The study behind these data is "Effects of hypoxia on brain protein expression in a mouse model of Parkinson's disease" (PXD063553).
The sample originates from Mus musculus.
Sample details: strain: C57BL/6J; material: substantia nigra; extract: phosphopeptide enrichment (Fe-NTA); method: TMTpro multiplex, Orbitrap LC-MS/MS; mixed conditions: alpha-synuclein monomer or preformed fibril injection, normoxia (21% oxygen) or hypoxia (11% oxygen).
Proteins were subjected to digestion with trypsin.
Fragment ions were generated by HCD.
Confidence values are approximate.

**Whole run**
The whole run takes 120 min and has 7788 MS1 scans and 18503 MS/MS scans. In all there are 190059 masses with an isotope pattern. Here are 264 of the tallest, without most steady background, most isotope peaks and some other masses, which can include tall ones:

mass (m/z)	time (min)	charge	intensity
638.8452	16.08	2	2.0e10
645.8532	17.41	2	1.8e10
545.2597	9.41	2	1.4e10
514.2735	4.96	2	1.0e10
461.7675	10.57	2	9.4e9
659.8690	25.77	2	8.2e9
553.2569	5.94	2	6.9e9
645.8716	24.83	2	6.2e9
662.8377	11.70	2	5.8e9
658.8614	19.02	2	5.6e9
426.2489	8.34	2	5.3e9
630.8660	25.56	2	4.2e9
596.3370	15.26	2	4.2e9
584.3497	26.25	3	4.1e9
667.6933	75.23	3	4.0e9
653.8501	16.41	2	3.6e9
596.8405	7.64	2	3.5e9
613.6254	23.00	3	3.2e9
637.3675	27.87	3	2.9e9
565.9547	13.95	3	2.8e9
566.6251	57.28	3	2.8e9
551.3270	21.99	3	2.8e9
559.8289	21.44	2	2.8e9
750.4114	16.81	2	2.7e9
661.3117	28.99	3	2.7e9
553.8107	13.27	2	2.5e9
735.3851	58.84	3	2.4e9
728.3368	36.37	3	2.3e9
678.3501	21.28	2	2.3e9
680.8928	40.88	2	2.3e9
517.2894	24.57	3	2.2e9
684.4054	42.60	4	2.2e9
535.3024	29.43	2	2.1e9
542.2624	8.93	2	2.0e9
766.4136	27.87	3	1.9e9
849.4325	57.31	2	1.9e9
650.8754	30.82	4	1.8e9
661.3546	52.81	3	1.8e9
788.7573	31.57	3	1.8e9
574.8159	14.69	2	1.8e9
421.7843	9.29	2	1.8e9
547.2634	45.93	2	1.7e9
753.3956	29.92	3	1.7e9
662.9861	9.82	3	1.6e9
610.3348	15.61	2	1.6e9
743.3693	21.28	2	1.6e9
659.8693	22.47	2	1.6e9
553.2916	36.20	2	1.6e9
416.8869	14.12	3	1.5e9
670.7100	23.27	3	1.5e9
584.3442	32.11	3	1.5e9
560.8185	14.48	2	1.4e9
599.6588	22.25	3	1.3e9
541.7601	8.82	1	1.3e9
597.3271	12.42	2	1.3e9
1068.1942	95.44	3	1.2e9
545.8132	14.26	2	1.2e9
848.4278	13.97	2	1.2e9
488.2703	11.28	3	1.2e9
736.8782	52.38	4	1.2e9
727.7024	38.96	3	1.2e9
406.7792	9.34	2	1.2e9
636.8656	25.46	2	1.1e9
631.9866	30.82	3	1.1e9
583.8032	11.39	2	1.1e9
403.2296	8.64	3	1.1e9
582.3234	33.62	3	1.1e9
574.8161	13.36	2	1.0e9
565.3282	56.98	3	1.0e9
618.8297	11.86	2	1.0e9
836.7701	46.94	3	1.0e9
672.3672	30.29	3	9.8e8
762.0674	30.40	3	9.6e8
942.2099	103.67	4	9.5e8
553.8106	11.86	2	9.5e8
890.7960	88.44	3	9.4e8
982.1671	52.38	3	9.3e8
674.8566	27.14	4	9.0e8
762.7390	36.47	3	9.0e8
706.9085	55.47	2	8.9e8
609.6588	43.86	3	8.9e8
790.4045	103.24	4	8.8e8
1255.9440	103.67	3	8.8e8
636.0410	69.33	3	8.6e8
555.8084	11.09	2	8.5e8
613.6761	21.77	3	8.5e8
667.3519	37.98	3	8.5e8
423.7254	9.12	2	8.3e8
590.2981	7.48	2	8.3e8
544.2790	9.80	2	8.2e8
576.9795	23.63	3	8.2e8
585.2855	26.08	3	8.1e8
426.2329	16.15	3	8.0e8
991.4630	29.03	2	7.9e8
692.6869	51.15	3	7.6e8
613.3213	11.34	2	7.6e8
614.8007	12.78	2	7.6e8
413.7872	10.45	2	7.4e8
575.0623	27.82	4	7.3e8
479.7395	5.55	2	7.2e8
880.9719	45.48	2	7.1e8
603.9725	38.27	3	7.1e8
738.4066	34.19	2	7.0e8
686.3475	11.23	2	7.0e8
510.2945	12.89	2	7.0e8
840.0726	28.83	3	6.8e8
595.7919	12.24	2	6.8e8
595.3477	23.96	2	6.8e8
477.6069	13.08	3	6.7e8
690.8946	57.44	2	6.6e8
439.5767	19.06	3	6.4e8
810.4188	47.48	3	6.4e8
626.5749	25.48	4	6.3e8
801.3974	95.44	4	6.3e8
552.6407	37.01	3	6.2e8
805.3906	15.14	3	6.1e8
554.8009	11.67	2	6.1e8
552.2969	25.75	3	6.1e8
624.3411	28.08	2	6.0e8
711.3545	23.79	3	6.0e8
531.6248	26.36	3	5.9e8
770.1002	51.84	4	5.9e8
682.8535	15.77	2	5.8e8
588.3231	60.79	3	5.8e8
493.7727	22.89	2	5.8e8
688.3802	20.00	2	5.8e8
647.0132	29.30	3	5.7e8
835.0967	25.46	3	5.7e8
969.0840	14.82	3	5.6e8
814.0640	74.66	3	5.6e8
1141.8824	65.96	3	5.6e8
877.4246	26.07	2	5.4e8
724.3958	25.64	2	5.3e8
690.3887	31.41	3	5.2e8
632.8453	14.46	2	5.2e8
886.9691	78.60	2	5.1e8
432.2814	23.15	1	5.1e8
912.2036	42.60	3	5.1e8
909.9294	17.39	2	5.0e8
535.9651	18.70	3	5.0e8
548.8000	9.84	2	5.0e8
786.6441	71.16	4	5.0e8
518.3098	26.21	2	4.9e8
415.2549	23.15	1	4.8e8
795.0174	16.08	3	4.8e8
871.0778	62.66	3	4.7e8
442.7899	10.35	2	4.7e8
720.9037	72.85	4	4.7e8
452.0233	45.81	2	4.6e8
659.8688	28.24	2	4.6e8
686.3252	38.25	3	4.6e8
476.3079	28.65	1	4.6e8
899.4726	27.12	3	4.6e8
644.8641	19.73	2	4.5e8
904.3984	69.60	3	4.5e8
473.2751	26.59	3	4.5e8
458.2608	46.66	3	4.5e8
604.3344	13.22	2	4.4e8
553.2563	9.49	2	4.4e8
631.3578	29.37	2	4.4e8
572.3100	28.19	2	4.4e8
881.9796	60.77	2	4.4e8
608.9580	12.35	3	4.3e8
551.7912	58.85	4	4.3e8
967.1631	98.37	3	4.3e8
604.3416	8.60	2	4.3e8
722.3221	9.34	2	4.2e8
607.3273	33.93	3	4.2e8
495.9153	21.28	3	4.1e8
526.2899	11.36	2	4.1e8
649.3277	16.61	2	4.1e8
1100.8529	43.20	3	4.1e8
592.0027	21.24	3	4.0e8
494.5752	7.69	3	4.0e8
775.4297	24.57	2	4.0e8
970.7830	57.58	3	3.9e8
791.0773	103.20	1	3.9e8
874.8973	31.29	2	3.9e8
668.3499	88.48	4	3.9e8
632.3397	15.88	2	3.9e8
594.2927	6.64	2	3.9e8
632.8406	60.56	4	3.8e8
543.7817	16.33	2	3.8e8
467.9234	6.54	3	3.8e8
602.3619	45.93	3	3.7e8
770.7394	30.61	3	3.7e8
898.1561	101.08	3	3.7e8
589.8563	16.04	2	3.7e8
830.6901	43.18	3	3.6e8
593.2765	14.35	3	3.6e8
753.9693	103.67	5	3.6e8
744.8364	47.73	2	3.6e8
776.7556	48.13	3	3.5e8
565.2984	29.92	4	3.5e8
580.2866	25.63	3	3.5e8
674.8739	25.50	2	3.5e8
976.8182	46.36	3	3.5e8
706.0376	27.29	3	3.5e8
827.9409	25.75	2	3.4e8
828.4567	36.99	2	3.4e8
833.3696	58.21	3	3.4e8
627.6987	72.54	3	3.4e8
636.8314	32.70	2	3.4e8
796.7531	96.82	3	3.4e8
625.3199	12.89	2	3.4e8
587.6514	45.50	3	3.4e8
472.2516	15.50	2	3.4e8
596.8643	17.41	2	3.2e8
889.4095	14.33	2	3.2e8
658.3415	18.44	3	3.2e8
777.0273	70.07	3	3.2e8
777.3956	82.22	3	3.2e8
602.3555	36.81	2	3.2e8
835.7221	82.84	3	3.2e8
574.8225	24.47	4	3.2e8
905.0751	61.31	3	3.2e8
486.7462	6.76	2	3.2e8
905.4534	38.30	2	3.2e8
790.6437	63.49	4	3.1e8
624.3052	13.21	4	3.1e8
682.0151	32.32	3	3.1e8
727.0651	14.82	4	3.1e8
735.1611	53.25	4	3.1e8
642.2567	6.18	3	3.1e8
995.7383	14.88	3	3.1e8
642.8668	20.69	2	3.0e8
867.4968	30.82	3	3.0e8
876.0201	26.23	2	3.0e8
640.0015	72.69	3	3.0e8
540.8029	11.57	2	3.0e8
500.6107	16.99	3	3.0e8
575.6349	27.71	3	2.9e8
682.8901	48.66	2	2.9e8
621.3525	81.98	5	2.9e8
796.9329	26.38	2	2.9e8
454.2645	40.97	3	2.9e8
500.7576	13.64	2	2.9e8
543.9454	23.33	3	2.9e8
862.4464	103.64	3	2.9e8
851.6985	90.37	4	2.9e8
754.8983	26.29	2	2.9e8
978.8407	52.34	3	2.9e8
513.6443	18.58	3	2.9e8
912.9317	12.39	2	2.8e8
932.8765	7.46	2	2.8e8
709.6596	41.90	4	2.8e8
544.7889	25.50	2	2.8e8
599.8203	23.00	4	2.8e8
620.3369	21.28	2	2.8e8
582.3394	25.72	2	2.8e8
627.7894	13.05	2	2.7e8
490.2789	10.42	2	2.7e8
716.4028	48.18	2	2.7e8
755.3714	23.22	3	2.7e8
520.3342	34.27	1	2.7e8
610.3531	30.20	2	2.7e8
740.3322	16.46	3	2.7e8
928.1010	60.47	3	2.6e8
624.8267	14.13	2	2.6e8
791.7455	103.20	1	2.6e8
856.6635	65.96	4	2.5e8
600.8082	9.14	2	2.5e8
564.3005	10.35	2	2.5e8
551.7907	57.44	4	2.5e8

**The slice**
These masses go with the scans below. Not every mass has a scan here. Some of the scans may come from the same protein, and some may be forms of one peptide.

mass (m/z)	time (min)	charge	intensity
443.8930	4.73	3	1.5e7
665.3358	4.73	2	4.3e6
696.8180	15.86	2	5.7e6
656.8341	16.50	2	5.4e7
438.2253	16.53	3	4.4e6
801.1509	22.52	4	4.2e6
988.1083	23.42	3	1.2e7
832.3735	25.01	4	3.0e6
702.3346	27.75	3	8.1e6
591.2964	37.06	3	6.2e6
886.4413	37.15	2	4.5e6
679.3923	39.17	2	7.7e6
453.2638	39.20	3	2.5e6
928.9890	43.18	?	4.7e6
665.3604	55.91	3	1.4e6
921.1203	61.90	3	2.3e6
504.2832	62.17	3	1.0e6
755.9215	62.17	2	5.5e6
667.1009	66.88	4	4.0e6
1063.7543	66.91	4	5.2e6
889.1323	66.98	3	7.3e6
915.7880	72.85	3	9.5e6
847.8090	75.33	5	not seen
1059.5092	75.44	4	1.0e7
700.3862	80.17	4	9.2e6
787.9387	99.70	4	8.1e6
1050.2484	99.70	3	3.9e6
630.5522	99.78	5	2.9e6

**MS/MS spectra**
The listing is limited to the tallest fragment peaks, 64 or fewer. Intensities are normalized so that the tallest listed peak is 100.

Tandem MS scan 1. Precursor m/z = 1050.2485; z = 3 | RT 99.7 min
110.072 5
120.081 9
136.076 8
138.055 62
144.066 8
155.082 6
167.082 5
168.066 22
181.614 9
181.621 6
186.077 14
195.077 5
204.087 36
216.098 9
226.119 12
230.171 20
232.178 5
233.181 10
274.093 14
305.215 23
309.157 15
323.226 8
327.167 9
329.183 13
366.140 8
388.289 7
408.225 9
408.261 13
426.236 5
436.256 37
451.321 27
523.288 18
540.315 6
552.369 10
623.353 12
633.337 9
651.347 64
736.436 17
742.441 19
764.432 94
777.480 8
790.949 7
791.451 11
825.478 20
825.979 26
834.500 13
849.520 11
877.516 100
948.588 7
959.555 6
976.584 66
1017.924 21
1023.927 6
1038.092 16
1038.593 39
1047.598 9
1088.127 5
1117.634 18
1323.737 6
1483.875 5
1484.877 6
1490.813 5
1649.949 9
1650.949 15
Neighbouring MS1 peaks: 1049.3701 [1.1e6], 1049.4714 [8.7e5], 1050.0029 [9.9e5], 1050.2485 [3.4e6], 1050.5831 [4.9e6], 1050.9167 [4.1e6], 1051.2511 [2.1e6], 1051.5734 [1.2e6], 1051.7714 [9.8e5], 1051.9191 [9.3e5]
Putative IDs:
1) [TMTpro]-MSQLLVPGATVPS[Phospho]PLRPWGPQTK[TMTpro] | 0.98
From: Synapsin-3 (Syn3, Q8JZP2)
Matched peaks:
451.321: y1
552.369: y2
777.480: y4
834.500: y5
1117.634: y7
1483.875: y10
742.441: y10++
436.256: b1
523.288: b2
651.347: b3
764.432: b4
877.516: b5
976.584: b6
1649.949: y12-H3PO4
825.478: y12-H3PO4++
1038.092: y17-H3PO4++
633.337: b3-H2O
959.555: b6-NH3
408.261: a1
623.353: a3
736.436: a4
849.520: a5
948.588: a6
155.082: int. PG
216.098: int. SQ
226.119: int. PQ
309.157: int. PQT-H2O
327.167: int. PQT
329.183: int. SQL
426.236: int. PGATV
305.215: intact tag
825.979: y12-H3PO4++ isotope
1484.877: y10 isotope
1650.949: y12-H3PO4 isotope

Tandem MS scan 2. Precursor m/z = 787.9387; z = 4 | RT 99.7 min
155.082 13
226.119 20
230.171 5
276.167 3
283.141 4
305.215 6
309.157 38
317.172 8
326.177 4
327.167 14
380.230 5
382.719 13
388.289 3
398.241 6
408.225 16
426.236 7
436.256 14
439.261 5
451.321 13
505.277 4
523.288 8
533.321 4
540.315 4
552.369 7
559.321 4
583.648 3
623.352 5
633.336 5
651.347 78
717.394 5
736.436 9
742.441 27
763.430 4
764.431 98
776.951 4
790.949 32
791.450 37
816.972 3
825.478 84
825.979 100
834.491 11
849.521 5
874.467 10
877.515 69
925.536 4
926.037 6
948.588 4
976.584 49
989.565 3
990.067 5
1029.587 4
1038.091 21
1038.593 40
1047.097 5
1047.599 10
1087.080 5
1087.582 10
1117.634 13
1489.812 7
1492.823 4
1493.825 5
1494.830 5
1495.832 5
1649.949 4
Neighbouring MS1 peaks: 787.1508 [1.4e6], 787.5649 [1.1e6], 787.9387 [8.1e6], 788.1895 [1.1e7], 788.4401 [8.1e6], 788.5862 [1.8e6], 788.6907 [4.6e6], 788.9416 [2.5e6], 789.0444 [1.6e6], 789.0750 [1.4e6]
Same neutral mass as scan 1, at another charge and at about the same time. Recurring here: that scan's b3, b4, b5, b6, y1, y2, y7 and y10++.
Putative IDs:
1) [TMTpro]-MSQLLVPGATVPS[Phospho]PLRPWGPQTK[TMTpro] | 0.99
From: Synapsin-3 (Syn3, Q8JZP2)
Matched peaks:
451.321: y1
552.369: y2
1117.634: y7
559.321: y7++
742.441: y10++
874.467: y12++
1087.080: y17++
436.256: b1
523.288: b2
651.347: b3
764.431: b4
877.515: b5
976.584: b6
776.951: y11-H3PO4++
1649.949: y12-H3PO4
825.478: y12-H3PO4++
925.536: y14-H3PO4++
989.565: y16-H3PO4++
1038.091: y17-H3PO4++
505.277: b2-H2O
633.336: b3-H2O
623.352: a3
736.436: a4
849.521: a5
948.588: a6
155.082: int. PG
226.119: int. PQ
283.141: int. GPQ
309.157: int. PQT-H2O
327.167: int. PQT
426.236: int. PGATV
305.215: intact tag
825.979: y12-H3PO4++ isotope
926.037: y14-H3PO4++ isotope
990.067: y16-H3PO4++ isotope
1038.593: y17-H3PO4++ isotope
1087.582: y17++ isotope

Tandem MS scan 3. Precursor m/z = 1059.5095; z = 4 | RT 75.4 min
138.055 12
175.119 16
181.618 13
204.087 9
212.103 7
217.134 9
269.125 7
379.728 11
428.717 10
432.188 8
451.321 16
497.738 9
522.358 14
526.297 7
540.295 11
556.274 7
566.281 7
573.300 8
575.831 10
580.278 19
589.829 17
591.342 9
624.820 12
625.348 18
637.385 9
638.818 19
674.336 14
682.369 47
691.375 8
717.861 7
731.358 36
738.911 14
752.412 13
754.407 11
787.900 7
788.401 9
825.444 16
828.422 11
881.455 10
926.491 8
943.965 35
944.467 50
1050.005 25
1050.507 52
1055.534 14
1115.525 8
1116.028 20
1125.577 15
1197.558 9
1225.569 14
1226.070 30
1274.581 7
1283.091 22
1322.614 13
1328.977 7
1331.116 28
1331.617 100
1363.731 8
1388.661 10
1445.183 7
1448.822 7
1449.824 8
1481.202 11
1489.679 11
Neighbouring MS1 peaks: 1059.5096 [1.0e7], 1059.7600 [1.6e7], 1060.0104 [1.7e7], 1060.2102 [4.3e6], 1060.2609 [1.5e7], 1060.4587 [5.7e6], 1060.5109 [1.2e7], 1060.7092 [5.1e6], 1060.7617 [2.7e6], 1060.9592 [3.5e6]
Putative IDs:
1) [TMTpro]-RLS[Phospho]DSSFVANLPNGYMPDLQRPESSSSSPASPATER | 0.85
From: Synapsin-3 (Syn3, Q8JZP2)
Matched peaks:
175.119: y1
573.300: y5
828.422: y8
1489.679: y15
943.965: y18++
1050.005: y20++
1115.525: y21++
1225.569: y23++
1331.116: y25++
428.717: b4++
638.818: b8++
674.336: b9++
787.900: b11++
556.274: y5-NH3
1322.614: y25-NH3++
379.728: b4-H3PO4++
540.295: b7-H3PO4++
580.278: b7-H2O++
589.829: b8-H3PO4++
625.348: b9-H3PO4++
1363.731: b10-H3PO4
682.369: b10-H3PO4++
738.911: b11-H3PO4++
212.103: int. PN
269.125: int. PNG
432.188: int. PNGY
788.401: b11++ isotope
944.467: y18++ isotope
1050.507: y20++ isotope
1116.028: y21++ isotope
1226.070: y23++ isotope

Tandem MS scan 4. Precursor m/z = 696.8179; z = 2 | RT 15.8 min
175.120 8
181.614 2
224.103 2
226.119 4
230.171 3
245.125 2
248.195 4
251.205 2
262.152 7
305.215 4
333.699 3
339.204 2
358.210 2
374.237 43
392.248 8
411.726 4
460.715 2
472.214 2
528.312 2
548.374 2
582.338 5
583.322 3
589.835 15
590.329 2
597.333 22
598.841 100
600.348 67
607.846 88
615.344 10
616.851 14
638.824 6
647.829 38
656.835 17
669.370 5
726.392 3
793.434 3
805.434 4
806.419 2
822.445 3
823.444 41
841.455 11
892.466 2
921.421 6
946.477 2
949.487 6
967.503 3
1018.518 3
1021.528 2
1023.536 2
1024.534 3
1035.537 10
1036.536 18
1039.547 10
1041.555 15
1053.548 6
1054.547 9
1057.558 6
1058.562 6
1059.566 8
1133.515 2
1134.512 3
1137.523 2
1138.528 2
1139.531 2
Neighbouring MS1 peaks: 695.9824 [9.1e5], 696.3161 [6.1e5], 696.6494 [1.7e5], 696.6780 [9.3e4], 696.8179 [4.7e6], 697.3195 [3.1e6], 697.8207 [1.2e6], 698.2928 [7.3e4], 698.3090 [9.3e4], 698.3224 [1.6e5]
Putative IDs:
1) [TMTpro]-S[Phospho]PGS[Phospho]PQLSR | 0.99
From: Synapsin-3 (Syn3, Q8JZP2)
Matched peaks:
175.120: y1
262.152: y2
600.348: y5
921.421: y8
472.214: b1
245.125: y2-NH3
358.210: y3-NH3
582.338: y5-H2O
583.322: y5-NH3
669.370: y6-H3PO4
726.392: y7-H3PO4
823.444: y8-H3PO4
528.312: b3-H3PO4
647.829: parent-H3PO4++
339.204: int. PQL
305.215: intact tag

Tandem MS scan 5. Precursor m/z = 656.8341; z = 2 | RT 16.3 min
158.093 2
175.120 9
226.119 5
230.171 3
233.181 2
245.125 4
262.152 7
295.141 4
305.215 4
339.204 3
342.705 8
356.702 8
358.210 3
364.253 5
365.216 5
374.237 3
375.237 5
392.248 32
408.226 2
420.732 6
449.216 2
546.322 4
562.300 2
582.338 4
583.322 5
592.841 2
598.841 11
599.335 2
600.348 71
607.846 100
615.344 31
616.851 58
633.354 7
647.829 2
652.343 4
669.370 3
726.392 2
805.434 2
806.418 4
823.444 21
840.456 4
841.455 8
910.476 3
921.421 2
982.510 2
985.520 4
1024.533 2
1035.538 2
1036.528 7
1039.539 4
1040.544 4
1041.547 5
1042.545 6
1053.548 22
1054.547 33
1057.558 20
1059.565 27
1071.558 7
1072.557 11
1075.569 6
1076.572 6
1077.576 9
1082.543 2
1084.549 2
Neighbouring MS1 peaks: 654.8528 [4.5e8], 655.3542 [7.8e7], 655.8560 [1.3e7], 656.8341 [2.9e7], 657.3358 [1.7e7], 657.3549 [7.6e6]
Compared with scan 4, this peptide measures about 79.97 Da lighter. Shared peaks include that scan's y1, y2, y5 and y8. Shifted by that mass: scan 4's b1 to 392.248.
Putative IDs:
1) [TMTpro]-SPGS[Phospho]PQLSR | 0.99
From: Synapsin-3 (Syn3, Q8JZP2)
Matched peaks:
175.120: y1
262.152: y2
375.237: y3
600.348: y5
921.421: y8
392.248: b1
546.322: b3
158.093: y1-NH3
245.125: y2-NH3
358.210: y3-NH3
582.338: y5-H2O
583.322: y5-NH3
669.370: y6-H3PO4
726.392: y7-H3PO4
823.444: y8-H3PO4
615.344: b4-H3PO4
840.456: b6-H3PO4
364.253: a1
607.846: parent-H3PO4++
647.829: parent-H2O++
226.119: int. PQ
339.204: int. PQL
305.215: intact tag

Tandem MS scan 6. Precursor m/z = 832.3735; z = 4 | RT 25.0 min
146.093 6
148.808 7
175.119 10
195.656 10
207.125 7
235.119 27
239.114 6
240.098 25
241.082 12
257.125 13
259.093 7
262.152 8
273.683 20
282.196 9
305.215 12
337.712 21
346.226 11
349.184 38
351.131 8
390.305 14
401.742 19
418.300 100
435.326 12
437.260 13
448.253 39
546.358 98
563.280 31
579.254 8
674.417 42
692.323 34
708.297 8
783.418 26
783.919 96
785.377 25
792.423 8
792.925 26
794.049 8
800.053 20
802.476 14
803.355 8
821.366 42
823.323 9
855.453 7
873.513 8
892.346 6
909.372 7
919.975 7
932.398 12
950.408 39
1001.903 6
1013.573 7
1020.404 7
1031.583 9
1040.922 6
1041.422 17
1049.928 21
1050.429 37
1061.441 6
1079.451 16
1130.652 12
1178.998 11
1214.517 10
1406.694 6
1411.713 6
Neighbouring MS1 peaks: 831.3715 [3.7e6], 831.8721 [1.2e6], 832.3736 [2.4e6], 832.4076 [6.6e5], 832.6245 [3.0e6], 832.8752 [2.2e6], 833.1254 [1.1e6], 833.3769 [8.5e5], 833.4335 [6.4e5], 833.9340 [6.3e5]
Putative IDs:
1) [TMTpro]-IQQQAGTVPHS[Phospho]QEEDSQEEEEDVSSR | 0.50
2) [TMTpro]-IQQQAGTVPHSQEEDS[Phospho]QEEEEDVSSR | 0.50
Too few site-determining ions to place the modification firmly.
From: Transmembrane protein 51 (Tmem51, Q99LG1)
Matched peaks for the leading candidate:
175.119: y1
262.152: y2
349.184: y3
448.253: y4
563.280: y5
692.323: y6
821.366: y7
950.408: y8
1079.451: y9
418.300: b1
546.358: b2
674.417: b3
802.476: b4
873.513: b5
1031.583: b7
1130.652: b8
803.355: y7-H2O
932.398: y8-H2O
1061.441: y9-H2O
1049.928: y18-H3PO4++
1013.573: b7-H2O
390.305: a1
207.125: int. PH-CO
235.119: int. PH
241.082: int. EE-H2O
257.125: int. QQ
259.093: int. EE
305.215: intact tag
1050.429: y18-H3PO4++ isotope

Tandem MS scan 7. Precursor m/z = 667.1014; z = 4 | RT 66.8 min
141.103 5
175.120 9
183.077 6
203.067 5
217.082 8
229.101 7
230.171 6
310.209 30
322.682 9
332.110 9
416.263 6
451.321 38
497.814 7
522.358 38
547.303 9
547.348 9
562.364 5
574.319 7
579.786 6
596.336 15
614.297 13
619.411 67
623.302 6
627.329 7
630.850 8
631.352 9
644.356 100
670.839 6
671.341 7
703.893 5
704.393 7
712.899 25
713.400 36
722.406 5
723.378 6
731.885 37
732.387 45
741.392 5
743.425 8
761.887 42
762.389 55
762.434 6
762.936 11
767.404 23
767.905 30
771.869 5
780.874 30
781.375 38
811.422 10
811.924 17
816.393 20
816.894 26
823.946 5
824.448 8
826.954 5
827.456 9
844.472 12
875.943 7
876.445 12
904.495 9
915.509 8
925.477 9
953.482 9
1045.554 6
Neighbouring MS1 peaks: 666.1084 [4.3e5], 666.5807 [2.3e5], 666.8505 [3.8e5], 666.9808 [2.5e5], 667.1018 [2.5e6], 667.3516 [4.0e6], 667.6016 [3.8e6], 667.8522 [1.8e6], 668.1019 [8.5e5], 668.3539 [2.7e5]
Putative IDs:
1) [TMTpro]-K[TMTpro]SS[Phospho]TVSEDVEATVPMLQR | 0.50
2) [TMTpro]-K[TMTpro]S[Phospho]STVSEDVEATVPMLQR | 0.35
3) [TMTpro]-K[TMTpro]SST[Phospho]VSEDVEATVPMLQR | 0.15
Too few site-determining ions to place the modification firmly.
From: Volume-regulated anion channel subunit LRRC8A (Lrrc8a, Q80WG5)
Matched peaks for the leading candidate:
175.120: y1
416.263: y3
547.303: y4
644.356: y5
322.682: y5++
743.425: y6
844.472: y7
915.509: y8
596.336: b5++
761.887: b8++
811.422: b9++
875.943: b10++
627.329: y5-NH3
497.814: b4-H3PO4++
547.348: b5-H3PO4++
630.850: b6-H2O++
712.899: b8-H3PO4++
762.434: b9-H3PO4++
826.954: b10-H3PO4++
332.110: int. SED
631.352: b6-H2O++ isotope
713.400: b8-H3PO4++ isotope
762.389: b8++ isotope
762.936: b9-H3PO4++ isotope
811.924: b9++ isotope
827.456: b10-H3PO4++ isotope
876.445: b10++ isotope

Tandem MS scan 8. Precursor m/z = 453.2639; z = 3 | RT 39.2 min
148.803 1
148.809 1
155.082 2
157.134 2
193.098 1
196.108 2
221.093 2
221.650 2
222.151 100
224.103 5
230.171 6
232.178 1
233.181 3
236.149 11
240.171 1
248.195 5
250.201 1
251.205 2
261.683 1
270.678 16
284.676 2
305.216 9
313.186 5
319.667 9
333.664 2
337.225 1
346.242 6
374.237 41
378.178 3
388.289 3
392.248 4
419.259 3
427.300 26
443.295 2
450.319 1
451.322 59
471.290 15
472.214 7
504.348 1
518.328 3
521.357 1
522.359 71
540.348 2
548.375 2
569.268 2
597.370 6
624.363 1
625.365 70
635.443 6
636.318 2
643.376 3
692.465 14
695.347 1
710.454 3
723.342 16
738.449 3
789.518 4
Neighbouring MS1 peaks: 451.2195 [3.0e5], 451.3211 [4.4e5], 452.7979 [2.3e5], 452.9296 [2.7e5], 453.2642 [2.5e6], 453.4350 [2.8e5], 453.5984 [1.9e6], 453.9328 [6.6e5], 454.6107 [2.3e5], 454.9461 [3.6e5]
Putative IDs:
1) [TMTpro]-S[Phospho]PPGLAK[TMTpro] | 0.99
From: Tensin-1 (Tns1, E9Q0S6)
Matched peaks:
451.322: y1
522.359: y2
261.683: y2++
635.443: y3
692.465: y4
789.518: y5
472.214: b1
569.268: b2
723.342: b4
504.348: y2-H2O
471.290: b2-H3PO4
625.365: b4-H3PO4
738.449: b5-H3PO4
695.347: a4
155.082: int. PG
305.216: intact tag

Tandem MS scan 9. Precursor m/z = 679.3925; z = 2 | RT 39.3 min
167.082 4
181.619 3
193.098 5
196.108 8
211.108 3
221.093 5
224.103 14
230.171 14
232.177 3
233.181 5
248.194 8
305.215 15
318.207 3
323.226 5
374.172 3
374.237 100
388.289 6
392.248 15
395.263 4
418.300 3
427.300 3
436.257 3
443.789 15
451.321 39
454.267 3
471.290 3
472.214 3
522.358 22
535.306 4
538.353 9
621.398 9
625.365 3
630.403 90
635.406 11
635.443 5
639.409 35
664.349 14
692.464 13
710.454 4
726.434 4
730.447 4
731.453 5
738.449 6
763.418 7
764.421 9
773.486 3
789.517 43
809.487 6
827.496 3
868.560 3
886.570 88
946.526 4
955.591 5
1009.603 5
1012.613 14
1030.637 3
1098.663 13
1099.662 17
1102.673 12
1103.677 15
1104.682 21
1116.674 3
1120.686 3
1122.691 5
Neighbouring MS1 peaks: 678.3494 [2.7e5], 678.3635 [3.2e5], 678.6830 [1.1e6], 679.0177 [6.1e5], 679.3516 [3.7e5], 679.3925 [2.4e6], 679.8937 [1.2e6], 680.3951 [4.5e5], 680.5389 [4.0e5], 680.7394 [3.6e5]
Same neutral mass as scan 8, in a different charge state and at about the same time. Shared peaks include that scan's b1, y1, y2, y3, y4 and y5.
Putative IDs:
1) [TMTpro]-S[Phospho]PPGLAK[TMTpro] | 0.99
From: Tensin-1 (Tns1, E9Q0S6)
Matched peaks:
451.321: y1
522.358: y2
635.443: y3
692.464: y4
789.517: y5
395.263: y5++
886.570: y6
443.789: y6++
472.214: b1
471.290: b2-H3PO4
625.365: b4-H3PO4
738.449: b5-H3PO4
809.487: b6-H3PO4
630.403: parent-H3PO4++
436.257: int. PPGLA
305.215: intact tag

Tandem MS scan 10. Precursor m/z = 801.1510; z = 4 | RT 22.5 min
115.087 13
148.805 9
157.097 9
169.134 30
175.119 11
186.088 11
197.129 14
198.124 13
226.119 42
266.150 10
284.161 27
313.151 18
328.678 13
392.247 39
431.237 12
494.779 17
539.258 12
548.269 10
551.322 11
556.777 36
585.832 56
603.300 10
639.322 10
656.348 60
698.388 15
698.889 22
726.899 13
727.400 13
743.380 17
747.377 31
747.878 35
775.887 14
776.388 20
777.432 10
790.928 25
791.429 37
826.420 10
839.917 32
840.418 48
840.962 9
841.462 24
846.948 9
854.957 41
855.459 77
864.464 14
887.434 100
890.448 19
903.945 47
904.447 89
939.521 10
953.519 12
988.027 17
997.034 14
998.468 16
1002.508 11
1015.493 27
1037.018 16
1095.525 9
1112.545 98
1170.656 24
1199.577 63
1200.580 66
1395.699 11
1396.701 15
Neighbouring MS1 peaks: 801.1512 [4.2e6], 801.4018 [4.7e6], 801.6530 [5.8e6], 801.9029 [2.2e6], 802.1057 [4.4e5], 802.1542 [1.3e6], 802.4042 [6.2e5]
Putative IDs:
1) [TMTpro]-SPSQQRLS[Phospho]PQGQQPVSPQSGSPQQQR | 0.90
2) [TMTpro]-SPS[Phospho]QQRLSPQGQQPVSPQSGSPQQQR | 0.10
Too few site-determining ions to place the modification firmly.
From: Synapsin-3 (Syn3, Q8JZP2)
Matched peaks for the leading candidate:
175.119: y1
431.237: y3
656.348: y5
328.678: y5++
743.380: y6
887.434: y8
1015.493: y9
1112.545: y10
556.777: y10++
1199.577: y11
1395.699: y13
392.247: b1
494.779: b6++
551.322: b7++
747.377: b10++
775.887: b11++
839.917: b12++
903.945: b13++
639.322: y5-NH3
998.468: y9-NH3
1095.525: y10-NH3
548.269: y10-NH3++
1170.656: b8-H3PO4
585.832: b8-H3PO4++
698.388: b10-H3PO4++
726.899: b11-H3PO4++
790.928: b12-H3PO4++
854.957: b13-H3PO4++
1037.018: b16-NH3++
169.134: int. PV-CO
186.088: int. QG
197.129: int. PV
198.124: int. PQ-CO
226.119: int. PQ
266.150: int. PVS-H2O
284.161: int. PVS
313.151: int. PSQ
539.258: int. PQGQQ
698.889: b10-H3PO4++ isotope
727.400: b11-H3PO4++ isotope
747.878: b10++ isotope
776.388: b11++ isotope
791.429: b12-H3PO4++ isotope
840.418: b12++ isotope
855.459: b13-H3PO4++ isotope
904.447: b13++ isotope
1200.580: y11 isotope
1396.701: y13 isotope

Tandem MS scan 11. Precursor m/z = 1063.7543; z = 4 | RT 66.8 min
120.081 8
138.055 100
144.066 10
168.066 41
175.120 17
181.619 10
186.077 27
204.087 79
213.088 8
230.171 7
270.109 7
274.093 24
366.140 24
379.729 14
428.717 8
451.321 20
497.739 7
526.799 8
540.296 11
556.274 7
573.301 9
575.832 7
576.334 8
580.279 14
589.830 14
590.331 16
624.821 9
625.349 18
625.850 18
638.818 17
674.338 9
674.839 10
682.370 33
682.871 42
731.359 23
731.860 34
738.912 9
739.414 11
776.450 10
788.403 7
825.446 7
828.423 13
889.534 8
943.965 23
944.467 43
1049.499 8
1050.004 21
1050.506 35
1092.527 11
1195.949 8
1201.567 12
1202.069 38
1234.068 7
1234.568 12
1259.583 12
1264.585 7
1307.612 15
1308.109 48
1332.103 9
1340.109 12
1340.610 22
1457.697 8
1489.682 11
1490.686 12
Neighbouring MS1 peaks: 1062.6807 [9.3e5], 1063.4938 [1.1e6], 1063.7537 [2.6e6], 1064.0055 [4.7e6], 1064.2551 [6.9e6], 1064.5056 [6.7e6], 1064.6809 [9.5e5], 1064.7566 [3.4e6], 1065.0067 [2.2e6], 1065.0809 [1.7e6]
Against scan 3, the neutral mass is about 16.98 Da heavier. Recurring here: scan 3's b8++, b9++, y1, y5, y8, y15, y18++ and y20++.
Putative IDs:
1) [TMTpro]-RLSDS[Phospho]SFVANLPN[Deamidated]GYM[Oxidation]PDLQRPESSSSSPASPATER | 0.65
2) [TMTpro]-RLS[Phospho]DSSFVANLPNGYM[Oxidation]PDLQRPESSSSSPASPATER isolated at M+1 | 0.10
3) [TMTpro]-RLSDS[Phospho]SFVAN[Deamidated]LPNGYM[Oxidation]PDLQRPESSSSSPASPATER | 0.10
From: Synapsin-3 (Syn3, Q8JZP2)
Matched peaks for the leading candidate:
175.120: y1
573.301: y5
828.423: y8
1489.682: y15
943.965: y18++
1050.004: y20++
638.818: b8++
674.338: b9++
1259.583: b32+++
556.274: y5-NH3
379.729: b4-H2O++
540.296: b7-H3PO4++
580.279: b7-H2O++
589.830: b8-H3PO4++
625.349: b9-H3PO4++
682.370: b10-H3PO4++
738.912: b11-H3PO4++
270.109: int. PN[Deamidated]G
120.081: imm F
590.331: b8-H3PO4++ isotope
625.850: b9-H3PO4++ isotope
674.839: b9++ isotope
682.871: b10-H3PO4++ isotope
739.414: b11-H3PO4++ isotope
944.467: y18++ isotope
1050.506: y20++ isotope
1490.686: y15 isotope

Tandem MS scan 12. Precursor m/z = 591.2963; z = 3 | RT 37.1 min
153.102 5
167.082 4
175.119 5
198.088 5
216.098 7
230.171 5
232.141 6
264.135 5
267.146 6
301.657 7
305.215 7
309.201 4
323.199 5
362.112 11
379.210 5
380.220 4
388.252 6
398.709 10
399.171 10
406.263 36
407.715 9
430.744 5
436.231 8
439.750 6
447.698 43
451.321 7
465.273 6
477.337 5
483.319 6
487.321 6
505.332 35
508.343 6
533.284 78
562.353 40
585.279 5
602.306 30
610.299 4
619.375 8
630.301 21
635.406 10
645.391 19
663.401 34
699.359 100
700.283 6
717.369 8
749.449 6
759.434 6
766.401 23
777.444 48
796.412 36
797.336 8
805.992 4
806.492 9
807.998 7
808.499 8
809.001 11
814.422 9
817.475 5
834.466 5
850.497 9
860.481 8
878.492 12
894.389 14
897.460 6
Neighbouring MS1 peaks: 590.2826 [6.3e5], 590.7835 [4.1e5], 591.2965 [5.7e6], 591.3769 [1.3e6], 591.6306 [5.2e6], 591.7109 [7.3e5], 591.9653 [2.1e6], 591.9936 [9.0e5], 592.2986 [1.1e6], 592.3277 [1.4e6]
Putative IDs:
1) [TMTpro]-TVGTNTPPS[Phospho]PGFGR | 0.99
From: Tensin-1 (Tns1, E9Q0S6)
Matched peaks:
175.119: y1
232.141: y2
379.210: y3
436.231: y4
533.284: y5
267.146: y5++
700.283: y6
797.336: y7
399.171: y7++
894.389: y8
447.698: y8++
406.263: b1
505.332: b2
562.353: b3
663.401: b4
777.444: b5
878.492: b6
602.306: y6-H3PO4
301.657: y6-H3PO4++
699.359: y7-H3PO4
796.412: y8-H3PO4
398.709: y8-H3PO4++
897.460: y9-H3PO4
487.321: b2-H2O
645.391: b4-H2O
759.434: b5-H2O
860.481: b6-H2O
477.337: a2
635.406: a4
749.449: a5
850.497: a6
198.088: int. TN-H2O
216.098: int. TN
362.112: int. PPS[Phospho]
305.215: intact tag

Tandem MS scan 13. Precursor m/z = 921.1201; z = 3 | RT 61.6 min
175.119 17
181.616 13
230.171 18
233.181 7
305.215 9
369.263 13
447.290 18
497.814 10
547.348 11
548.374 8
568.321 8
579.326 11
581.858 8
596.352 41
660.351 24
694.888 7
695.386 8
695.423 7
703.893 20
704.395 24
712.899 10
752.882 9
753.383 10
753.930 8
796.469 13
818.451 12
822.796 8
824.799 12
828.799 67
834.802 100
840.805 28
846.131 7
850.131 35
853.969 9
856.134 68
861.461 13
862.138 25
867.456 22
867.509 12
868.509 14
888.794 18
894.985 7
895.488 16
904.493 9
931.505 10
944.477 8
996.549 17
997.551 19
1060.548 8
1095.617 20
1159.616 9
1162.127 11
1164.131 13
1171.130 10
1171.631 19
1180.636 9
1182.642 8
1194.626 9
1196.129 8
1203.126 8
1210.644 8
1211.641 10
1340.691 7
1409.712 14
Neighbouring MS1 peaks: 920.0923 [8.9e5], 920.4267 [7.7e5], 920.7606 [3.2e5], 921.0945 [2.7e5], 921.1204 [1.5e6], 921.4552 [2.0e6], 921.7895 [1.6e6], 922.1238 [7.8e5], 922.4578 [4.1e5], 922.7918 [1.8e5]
Putative IDs:
1) [TMTpro]-K[TMTpro]SS[Phospho]TVS[Phospho]EDVEATVPM[Oxidation]LQR | 0.65
2) [TMTpro]-K[TMTpro]S[Phospho]STVS[Phospho]EDVEATVPM[Oxidation]LQR | 0.25
Too few site-determining ions to place the modification firmly.
From: Volume-regulated anion channel subunit LRRC8A (Lrrc8a, Q80WG5)
Matched peaks for the leading candidate:
175.119: y1
660.351: y5
931.505: y8
1060.548: y9
1159.616: y10
369.263: b1++
596.352: y5-CH4SO
695.423: y6-CH4SO
796.469: y7-CH4SO
867.509: y8-CH4SO
996.549: y9-CH4SO
1095.617: y10-CH4SO
1210.644: y11-CH4SO
447.290: b3-H3PO4++
497.814: b4-H3PO4++
547.348: b5-H3PO4++
752.882: b8-H3PO4++
305.215: intact tag
753.383: b8-H3PO4++ isotope
868.509: y8-CH4SO isotope
997.551: y9-CH4SO isotope
1211.641: y11-CH4SO isotope

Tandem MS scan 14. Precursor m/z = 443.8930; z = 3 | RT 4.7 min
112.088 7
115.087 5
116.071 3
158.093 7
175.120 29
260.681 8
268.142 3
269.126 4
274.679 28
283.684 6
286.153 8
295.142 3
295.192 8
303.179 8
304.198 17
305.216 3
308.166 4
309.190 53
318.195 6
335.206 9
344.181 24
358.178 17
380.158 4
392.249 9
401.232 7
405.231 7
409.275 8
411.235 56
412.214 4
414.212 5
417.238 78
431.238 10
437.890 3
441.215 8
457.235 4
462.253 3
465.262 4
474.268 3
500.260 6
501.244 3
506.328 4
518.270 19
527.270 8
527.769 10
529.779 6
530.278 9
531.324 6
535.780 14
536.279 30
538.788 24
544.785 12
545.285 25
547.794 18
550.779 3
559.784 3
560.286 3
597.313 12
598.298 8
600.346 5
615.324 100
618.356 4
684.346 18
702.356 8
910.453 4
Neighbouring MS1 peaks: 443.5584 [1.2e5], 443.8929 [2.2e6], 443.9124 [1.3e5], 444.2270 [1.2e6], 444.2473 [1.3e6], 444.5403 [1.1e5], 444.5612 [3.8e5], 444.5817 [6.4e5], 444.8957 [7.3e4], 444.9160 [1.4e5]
Putative IDs:
1) [TMTpro]-SRS[Phospho]PSQQR | 0.99
From: Synapsin-3 (Syn3, Q8JZP2)
Matched peaks:
175.120: y1
303.179: y2
431.238: y3
518.270: y4
615.324: y5
308.166: y5++
392.249: b1
274.679: b2++
358.178: b3++
158.093: y1-NH3
286.153: y2-NH3
414.212: y3-NH3
500.260: y4-H2O
501.244: y4-NH3
597.313: y5-H2O
598.298: y5-NH3
684.346: y6-H3PO4
531.324: b2-NH3
309.190: b3-H3PO4++
401.232: b5-H3PO4++
441.215: b5-H2O++
465.262: b6-H3PO4++
411.235: parent-H3PO4+++
437.890: parent-H2O+++
112.088: imm R-NH3
305.216: intact tag

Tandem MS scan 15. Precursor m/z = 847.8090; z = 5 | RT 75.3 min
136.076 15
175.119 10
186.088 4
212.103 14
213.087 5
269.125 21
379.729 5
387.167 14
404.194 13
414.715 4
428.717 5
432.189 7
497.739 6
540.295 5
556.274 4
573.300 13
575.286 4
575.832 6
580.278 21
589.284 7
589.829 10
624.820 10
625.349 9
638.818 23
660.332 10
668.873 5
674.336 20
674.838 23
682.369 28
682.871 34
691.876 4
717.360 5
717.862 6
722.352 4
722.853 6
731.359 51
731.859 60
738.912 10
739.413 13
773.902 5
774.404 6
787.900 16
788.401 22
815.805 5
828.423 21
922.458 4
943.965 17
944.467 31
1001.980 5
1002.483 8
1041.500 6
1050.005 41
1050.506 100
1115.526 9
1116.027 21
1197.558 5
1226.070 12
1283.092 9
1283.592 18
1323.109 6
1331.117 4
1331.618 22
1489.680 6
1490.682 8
Same neutral mass as scan 3, in a different charge state and at about the same time. The peaks in common include scan 3's y1, y5, y8, y15, y18++, y20++, y21++ and y25++.
Putative IDs:
1) [TMTpro]-RLS[Phospho]DSSFVANLPNGYMPDLQRPESSSSSPASPATER | 0.85
From: Synapsin-3 (Syn3, Q8JZP2)
Matched peaks:
175.119: y1
573.300: y5
660.332: y6
828.423: y8
414.715: y8++
1002.483: y10
1489.680: y15
943.965: y18++
1050.005: y20++
1115.526: y21++
1331.117: y25++
428.717: b4++
589.284: b7++
638.818: b8++
674.336: b9++
787.900: b11++
556.274: y5-NH3
1041.500: y20-NH3++
379.729: b4-H3PO4++
540.295: b7-H3PO4++
580.278: b7-H2O++
589.829: b8-H3PO4++
625.349: b9-H3PO4++
682.369: b10-H3PO4++
722.352: b10-H2O++
738.912: b11-H3PO4++
186.088: int. AN
212.103: int. PN
213.087: int. PD
269.125: int. PNG
432.189: int. PNGY
136.076: imm Y
674.838: b9++ isotope
682.871: b10-H3PO4++ isotope
722.853: b10-H2O++ isotope
739.413: b11-H3PO4++ isotope
788.401: b11++ isotope
944.467: y18++ isotope
1050.506: y20++ isotope
1116.027: y21++ isotope
1490.682: y15 isotope

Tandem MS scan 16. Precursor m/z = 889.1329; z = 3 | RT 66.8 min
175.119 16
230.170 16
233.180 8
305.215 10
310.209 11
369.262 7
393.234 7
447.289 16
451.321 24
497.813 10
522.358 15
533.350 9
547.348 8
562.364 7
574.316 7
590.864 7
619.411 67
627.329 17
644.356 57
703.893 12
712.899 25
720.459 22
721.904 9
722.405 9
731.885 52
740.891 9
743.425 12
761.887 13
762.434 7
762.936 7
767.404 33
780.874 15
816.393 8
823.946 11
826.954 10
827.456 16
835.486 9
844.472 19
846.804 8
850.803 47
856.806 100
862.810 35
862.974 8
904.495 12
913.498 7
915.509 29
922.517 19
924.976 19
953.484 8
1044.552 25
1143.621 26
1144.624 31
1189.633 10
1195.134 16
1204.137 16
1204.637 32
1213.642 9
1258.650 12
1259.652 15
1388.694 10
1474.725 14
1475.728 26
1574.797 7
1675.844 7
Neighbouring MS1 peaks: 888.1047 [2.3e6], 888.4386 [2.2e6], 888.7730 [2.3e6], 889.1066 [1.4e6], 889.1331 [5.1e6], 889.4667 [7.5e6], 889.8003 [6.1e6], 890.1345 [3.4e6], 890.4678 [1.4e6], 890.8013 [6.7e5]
Putative IDs:
1) [TMTpro]-K[TMTpro]SS[Phospho]TVSEDVEATVPMLQR | 0.75
2) [TMTpro]-K[TMTpro]S[Phospho]STVSEDVEATVPMLQR | 0.20
Too few site-determining ions to place the modification firmly.
From: Volume-regulated anion channel subunit LRRC8A (Lrrc8a, Q80WG5)
Matched peaks for the leading candidate:
175.119: y1
644.356: y5
743.425: y6
844.472: y7
915.509: y8
1044.552: y9
1143.621: y10
1258.650: y11
1474.725: y13
369.262: b1++
761.887: b8++
627.329: y5-NH3
447.289: b3-H3PO4++
497.813: b4-H3PO4++
547.348: b5-H3PO4++
590.864: b6-H3PO4++
712.899: b8-H3PO4++
762.434: b9-H3PO4++
826.954: b10-H3PO4++
305.215: intact tag
762.936: b9-H3PO4++ isotope
827.456: b10-H3PO4++ isotope
1144.624: y10 isotope
1259.652: y11 isotope

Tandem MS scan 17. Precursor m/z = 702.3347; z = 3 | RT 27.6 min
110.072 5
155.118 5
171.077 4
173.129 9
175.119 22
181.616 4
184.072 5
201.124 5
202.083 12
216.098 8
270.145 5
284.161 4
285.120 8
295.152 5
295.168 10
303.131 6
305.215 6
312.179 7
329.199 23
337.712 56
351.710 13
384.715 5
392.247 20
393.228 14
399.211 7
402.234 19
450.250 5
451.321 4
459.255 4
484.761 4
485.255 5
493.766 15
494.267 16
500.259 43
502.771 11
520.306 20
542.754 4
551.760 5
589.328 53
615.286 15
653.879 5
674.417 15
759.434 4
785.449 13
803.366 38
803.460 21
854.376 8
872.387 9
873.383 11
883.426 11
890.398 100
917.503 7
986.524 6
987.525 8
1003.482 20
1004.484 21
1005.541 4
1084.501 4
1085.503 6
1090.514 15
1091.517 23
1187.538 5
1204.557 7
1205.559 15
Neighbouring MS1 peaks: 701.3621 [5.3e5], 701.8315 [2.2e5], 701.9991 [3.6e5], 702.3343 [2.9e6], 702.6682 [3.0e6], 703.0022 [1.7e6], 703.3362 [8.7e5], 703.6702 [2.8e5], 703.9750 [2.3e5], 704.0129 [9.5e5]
Putative IDs:
1) [TMTpro]-SQS[Phospho]LTNSLSTSDTSHR | 0.99
From: Synapsin-3 (Syn3, Q8JZP2)
Matched peaks:
175.119: y1
312.179: y2
399.211: y3
500.259: y4
615.286: y5
803.366: y7
890.398: y8
1003.482: y9
1090.514: y10
1204.557: y11
392.247: b1
520.306: b2
295.152: y2-NH3
872.387: y8-H2O
1187.538: y11-NH3
589.328: b3-H3PO4
803.460: b5-H3PO4
883.426: b5-H2O
917.503: b6-H3PO4
1084.501: b7-H2O
173.129: int. SL-CO
184.072: int. NS-H2O
201.124: int. SL
202.083: int. NS
216.098: int. TN
285.120: int. TNS-H2O
303.131: int. TNS
110.072: imm H
305.215: intact tag
1004.484: y9 isotope

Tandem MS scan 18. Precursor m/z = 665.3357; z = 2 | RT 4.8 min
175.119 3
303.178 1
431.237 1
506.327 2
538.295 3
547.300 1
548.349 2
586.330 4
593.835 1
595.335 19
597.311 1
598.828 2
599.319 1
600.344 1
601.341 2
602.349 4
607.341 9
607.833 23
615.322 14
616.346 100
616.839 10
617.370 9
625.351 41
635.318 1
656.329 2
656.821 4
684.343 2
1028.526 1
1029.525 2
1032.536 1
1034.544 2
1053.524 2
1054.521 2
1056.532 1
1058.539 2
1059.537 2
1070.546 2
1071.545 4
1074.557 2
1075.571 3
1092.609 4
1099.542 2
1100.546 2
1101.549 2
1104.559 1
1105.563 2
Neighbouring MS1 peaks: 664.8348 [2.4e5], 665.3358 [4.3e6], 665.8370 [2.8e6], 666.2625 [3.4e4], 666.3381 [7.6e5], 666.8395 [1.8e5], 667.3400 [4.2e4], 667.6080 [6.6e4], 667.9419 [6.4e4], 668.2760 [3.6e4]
Same neutral mass as scan 14, at another charge and at about the same time. Recurring here: scan 14's y1, y2, y3 and y5.
Putative IDs:
1) [TMTpro]-SRS[Phospho]PSQQR | 0.98
From: Synapsin-3 (Syn3, Q8JZP2)
Matched peaks:
175.119: y1
303.178: y2
431.237: y3
615.322: y5
548.349: b2
597.311: y5-H2O
684.343: y6-H3PO4
617.370: b3-H3PO4
616.346: parent-H3PO4++
656.329: parent-H2O++
656.821: parent-NH3++

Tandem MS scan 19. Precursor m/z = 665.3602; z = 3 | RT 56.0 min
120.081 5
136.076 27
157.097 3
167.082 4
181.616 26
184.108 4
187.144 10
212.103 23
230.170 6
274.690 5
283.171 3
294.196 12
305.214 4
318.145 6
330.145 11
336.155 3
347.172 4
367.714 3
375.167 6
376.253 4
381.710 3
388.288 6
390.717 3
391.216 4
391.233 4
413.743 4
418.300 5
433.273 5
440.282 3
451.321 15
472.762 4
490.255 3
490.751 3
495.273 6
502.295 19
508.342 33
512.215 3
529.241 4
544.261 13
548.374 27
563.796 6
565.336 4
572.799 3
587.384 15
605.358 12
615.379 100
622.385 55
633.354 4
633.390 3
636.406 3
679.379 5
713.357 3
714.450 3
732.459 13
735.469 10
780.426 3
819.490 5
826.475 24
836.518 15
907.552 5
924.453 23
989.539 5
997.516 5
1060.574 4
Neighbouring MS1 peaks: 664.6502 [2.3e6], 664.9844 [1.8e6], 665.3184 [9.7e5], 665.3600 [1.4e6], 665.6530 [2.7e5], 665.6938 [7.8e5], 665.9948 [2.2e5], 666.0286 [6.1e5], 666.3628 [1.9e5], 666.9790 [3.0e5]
Putative IDs:
1) [TMTpro]-AGS[Phospho]LPNYATINGK[TMTpro] | 0.99
From: Tensin-1 (Tns1, E9Q0S6)
Matched peaks:
451.321: y1
508.342: y2
622.385: y3
735.469: y4
836.518: y5
907.552: y6
376.253: b1
433.273: b2
713.357: b4
924.453: b6
605.358: y3-NH3
819.490: y5-NH3
502.295: b3-H3PO4
615.379: b4-H3PO4
826.475: b6-H3PO4
989.539: b7-H3PO4
1060.574: b8-H3PO4
184.108: int. PN-CO
212.103: int. PN
318.145: int. YAT-H2O
336.155: int. YAT
375.167: int. PNY
136.076: imm Y
305.214: intact tag

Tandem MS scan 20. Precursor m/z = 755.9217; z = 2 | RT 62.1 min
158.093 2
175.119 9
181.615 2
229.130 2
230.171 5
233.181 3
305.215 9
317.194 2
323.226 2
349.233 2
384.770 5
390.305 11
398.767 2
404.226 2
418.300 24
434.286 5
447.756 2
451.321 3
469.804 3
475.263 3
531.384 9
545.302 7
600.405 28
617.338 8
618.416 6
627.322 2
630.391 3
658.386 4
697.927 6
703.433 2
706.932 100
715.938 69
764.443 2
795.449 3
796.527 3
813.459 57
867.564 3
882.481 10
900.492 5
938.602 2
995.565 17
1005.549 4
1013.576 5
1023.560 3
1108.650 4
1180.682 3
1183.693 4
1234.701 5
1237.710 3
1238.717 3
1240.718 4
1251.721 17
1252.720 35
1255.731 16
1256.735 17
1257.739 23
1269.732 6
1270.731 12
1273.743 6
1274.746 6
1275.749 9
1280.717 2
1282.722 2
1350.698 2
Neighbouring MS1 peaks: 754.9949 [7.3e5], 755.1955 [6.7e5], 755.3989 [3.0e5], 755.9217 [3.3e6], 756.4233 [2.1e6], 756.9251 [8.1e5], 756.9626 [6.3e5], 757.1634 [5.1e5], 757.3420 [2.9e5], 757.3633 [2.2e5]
Putative IDs:
1) [TMTpro]-LLS[Phospho]PVAAASAAR | 0.99
From: Diacylglycerol lipase-alpha (Dagla, Q6WQJ1)
Matched peaks:
175.119: y1
317.194: y3
404.226: y4
475.263: y5
617.338: y7
813.459: y9
418.300: b1
531.384: b2
158.093: y1-NH3
229.130: y2-NH3
882.481: y10-H3PO4
995.565: y11-H3PO4
600.405: b3-H3PO4
796.527: b5-H3PO4
867.564: b6-H3PO4
938.602: b7-H3PO4
390.305: a1
706.932: parent-H3PO4++
305.215: intact tag

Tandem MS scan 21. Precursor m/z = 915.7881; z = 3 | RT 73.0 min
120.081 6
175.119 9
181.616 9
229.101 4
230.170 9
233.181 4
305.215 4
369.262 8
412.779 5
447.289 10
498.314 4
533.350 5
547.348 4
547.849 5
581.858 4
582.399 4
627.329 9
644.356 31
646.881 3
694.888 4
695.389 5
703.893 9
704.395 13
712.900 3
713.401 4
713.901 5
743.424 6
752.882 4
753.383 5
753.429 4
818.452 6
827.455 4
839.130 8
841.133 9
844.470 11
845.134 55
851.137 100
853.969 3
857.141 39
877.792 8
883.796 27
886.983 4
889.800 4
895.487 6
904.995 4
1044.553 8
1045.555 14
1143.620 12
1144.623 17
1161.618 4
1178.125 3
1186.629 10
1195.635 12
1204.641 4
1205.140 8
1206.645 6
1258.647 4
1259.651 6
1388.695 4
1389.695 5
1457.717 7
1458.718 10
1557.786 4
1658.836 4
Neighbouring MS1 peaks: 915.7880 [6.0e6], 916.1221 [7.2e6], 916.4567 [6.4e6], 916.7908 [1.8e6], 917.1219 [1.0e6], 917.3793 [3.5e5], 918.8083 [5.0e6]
Putative IDs:
1) [TMTpro]-K[TMTpro]SS[Phospho]TVS[Phospho]EDVEATVPMLQR | 0.85
2) [TMTpro]-K[TMTpro]S[Phospho]STVS[Phospho]EDVEATVPMLQR | 0.10
Too few site-determining ions to place the modification firmly.
From: Volume-regulated anion channel subunit LRRC8A (Lrrc8a, Q80WG5)
Matched peaks for the leading candidate:
175.119: y1
644.356: y5
743.424: y6
844.470: y7
1044.553: y9
1143.620: y10
1258.647: y11
369.262: b1++
412.779: b2++
627.329: y5-NH3
447.289: b3-H3PO4++
547.348: b5-H3PO4++
752.882: b8-H3PO4++
305.215: intact tag
547.849: b5-H3PO4++ isotope
753.383: b8-H3PO4++ isotope
1259.651: y11 isotope

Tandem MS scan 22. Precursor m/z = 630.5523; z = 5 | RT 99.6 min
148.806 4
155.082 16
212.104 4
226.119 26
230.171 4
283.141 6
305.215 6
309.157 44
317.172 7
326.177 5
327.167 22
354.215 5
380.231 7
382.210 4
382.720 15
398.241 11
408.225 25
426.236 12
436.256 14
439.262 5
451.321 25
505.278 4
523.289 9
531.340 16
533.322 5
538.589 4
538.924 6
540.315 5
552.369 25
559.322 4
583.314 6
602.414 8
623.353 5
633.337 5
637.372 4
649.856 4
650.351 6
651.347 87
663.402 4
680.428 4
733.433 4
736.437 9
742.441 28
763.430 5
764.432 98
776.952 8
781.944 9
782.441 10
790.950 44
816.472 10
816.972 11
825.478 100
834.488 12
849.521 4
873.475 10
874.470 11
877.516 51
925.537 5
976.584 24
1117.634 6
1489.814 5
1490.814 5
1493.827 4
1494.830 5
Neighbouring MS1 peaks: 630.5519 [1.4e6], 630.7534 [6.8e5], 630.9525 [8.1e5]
The same neutral mass as scan 2, at another charge and at about the same time. Recurring here: scan 2's b5, b6, y1, y2, y7, y7++, y10++ and y12++.
Putative IDs:
1) [TMTpro]-MSQLLVPGATVPS[Phospho]PLRPWGPQTK[TMTpro] | 0.99
From: Synapsin-3 (Syn3, Q8JZP2)
Matched peaks:
451.321: y1
552.369: y2
680.428: y3
1117.634: y7
559.322: y7++
637.372: y8++
742.441: y10++
874.470: y12++
583.314: y12+++
436.256: b1
523.289: b2
651.347: b3
764.432: b4
877.516: b5
976.584: b6
663.402: y3-NH3
733.433: y10-H2O++
776.952: y11-H3PO4++
825.478: y12-H3PO4++
925.537: y14-H3PO4++
505.278: b2-H2O
633.337: b3-H2O
623.353: a3
736.437: a4
849.521: a5
155.082: int. PG
226.119: int. PQ
283.141: int. GPQ
309.157: int. PQT-H2O
327.167: int. PQT
426.236: int. PGATV
305.215: intact tag

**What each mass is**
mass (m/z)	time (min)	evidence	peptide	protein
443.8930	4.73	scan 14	[TMTpro]-SRS[Phospho]PSQQR	Syn3
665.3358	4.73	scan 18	[TMTpro]-SRS[Phospho]PSQQR	Syn3
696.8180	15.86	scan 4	[TMTpro]-S[Phospho]PGS[Phospho]PQLSR	Syn3
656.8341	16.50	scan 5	[TMTpro]-SPGS[Phospho]PQLSR	Syn3
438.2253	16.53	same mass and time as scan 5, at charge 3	[TMTpro]-SPGS[Phospho]PQLSR	Syn3
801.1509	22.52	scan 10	[TMTpro]-SPSQQRLS[Phospho]PQGQQPVSPQSGSPQQQR (site uncertain)	Syn3
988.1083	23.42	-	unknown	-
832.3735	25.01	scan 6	[TMTpro]-IQQQAGTVPHS[Phospho]QEEDSQEEEEDVSSR (site uncertain)	Tmem51
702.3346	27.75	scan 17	[TMTpro]-SQS[Phospho]LTNSLSTSDTSHR	Syn3
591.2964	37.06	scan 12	[TMTpro]-TVGTNTPPS[Phospho]PGFGR	Tns1
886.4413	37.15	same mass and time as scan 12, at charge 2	[TMTpro]-TVGTNTPPS[Phospho]PGFGR	Tns1
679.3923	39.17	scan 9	[TMTpro]-S[Phospho]PPGLAK[TMTpro]	Tns1
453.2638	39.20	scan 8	[TMTpro]-S[Phospho]PPGLAK[TMTpro]	Tns1
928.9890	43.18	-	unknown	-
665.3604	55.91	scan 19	[TMTpro]-AGS[Phospho]LPNYATINGK[TMTpro]	Tns1
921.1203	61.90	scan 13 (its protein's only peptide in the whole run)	[TMTpro]-K[TMTpro]SS[Phospho]TVS[Phospho]EDVEATVPM[Oxidation]LQR (site uncertain)	Lrrc8a (rests on one peptide)
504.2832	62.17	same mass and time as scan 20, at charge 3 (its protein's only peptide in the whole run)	[TMTpro]-LLS[Phospho]PVAAASAAR	Dagla (rests on one peptide)
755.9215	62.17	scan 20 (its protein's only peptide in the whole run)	[TMTpro]-LLS[Phospho]PVAAASAAR	Dagla (rests on one peptide)
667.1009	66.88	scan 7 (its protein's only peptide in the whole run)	[TMTpro]-K[TMTpro]SS[Phospho]TVSEDVEATVPMLQR (site uncertain)	Lrrc8a (rests on one peptide)
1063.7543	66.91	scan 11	[TMTpro]-RLSDS[Phospho]SFVANLPN[Deamidated]GYM[Oxidation]PDLQRPESSSSSPASPATER (modification uncertain)	Syn3
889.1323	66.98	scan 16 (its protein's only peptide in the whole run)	[TMTpro]-K[TMTpro]SS[Phospho]TVSEDVEATVPMLQR (site uncertain)	Lrrc8a (rests on one peptide)
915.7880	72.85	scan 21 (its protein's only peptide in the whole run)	[TMTpro]-K[TMTpro]SS[Phospho]TVS[Phospho]EDVEATVPMLQR (site uncertain)	Lrrc8a (rests on one peptide)
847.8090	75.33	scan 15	[TMTpro]-RLS[Phospho]DSSFVANLPNGYMPDLQRPESSSSSPASPATER	Syn3
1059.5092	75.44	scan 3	[TMTpro]-RLS[Phospho]DSSFVANLPNGYMPDLQRPESSSSSPASPATER	Syn3
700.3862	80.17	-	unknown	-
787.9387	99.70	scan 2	[TMTpro]-MSQLLVPGATVPS[Phospho]PLRPWGPQTK[TMTpro]	Syn3
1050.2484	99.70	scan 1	[TMTpro]-MSQLLVPGATVPS[Phospho]PLRPWGPQTK[TMTpro]	Syn3
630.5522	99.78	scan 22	[TMTpro]-MSQLLVPGATVPS[Phospho]PLRPWGPQTK[TMTpro]	Syn3

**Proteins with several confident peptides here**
- Scans 1, 2, 3, 4, 5, 10, 11, 14, 15, 17, 18 and 22: 6 peptides of Synapsin-3 (Syn3, Q8JZP2). These scans cover residues 7-42, 392-414, 452-488 and 538-553 of its 579 residues.
- Scans 8, 9, 12 and 19: 3 peptides of Tensin-1 (Tns1, E9Q0S6). These scans cover residues 1126-1132, 1338-1351 and 1552-1564 of its 1888 residues.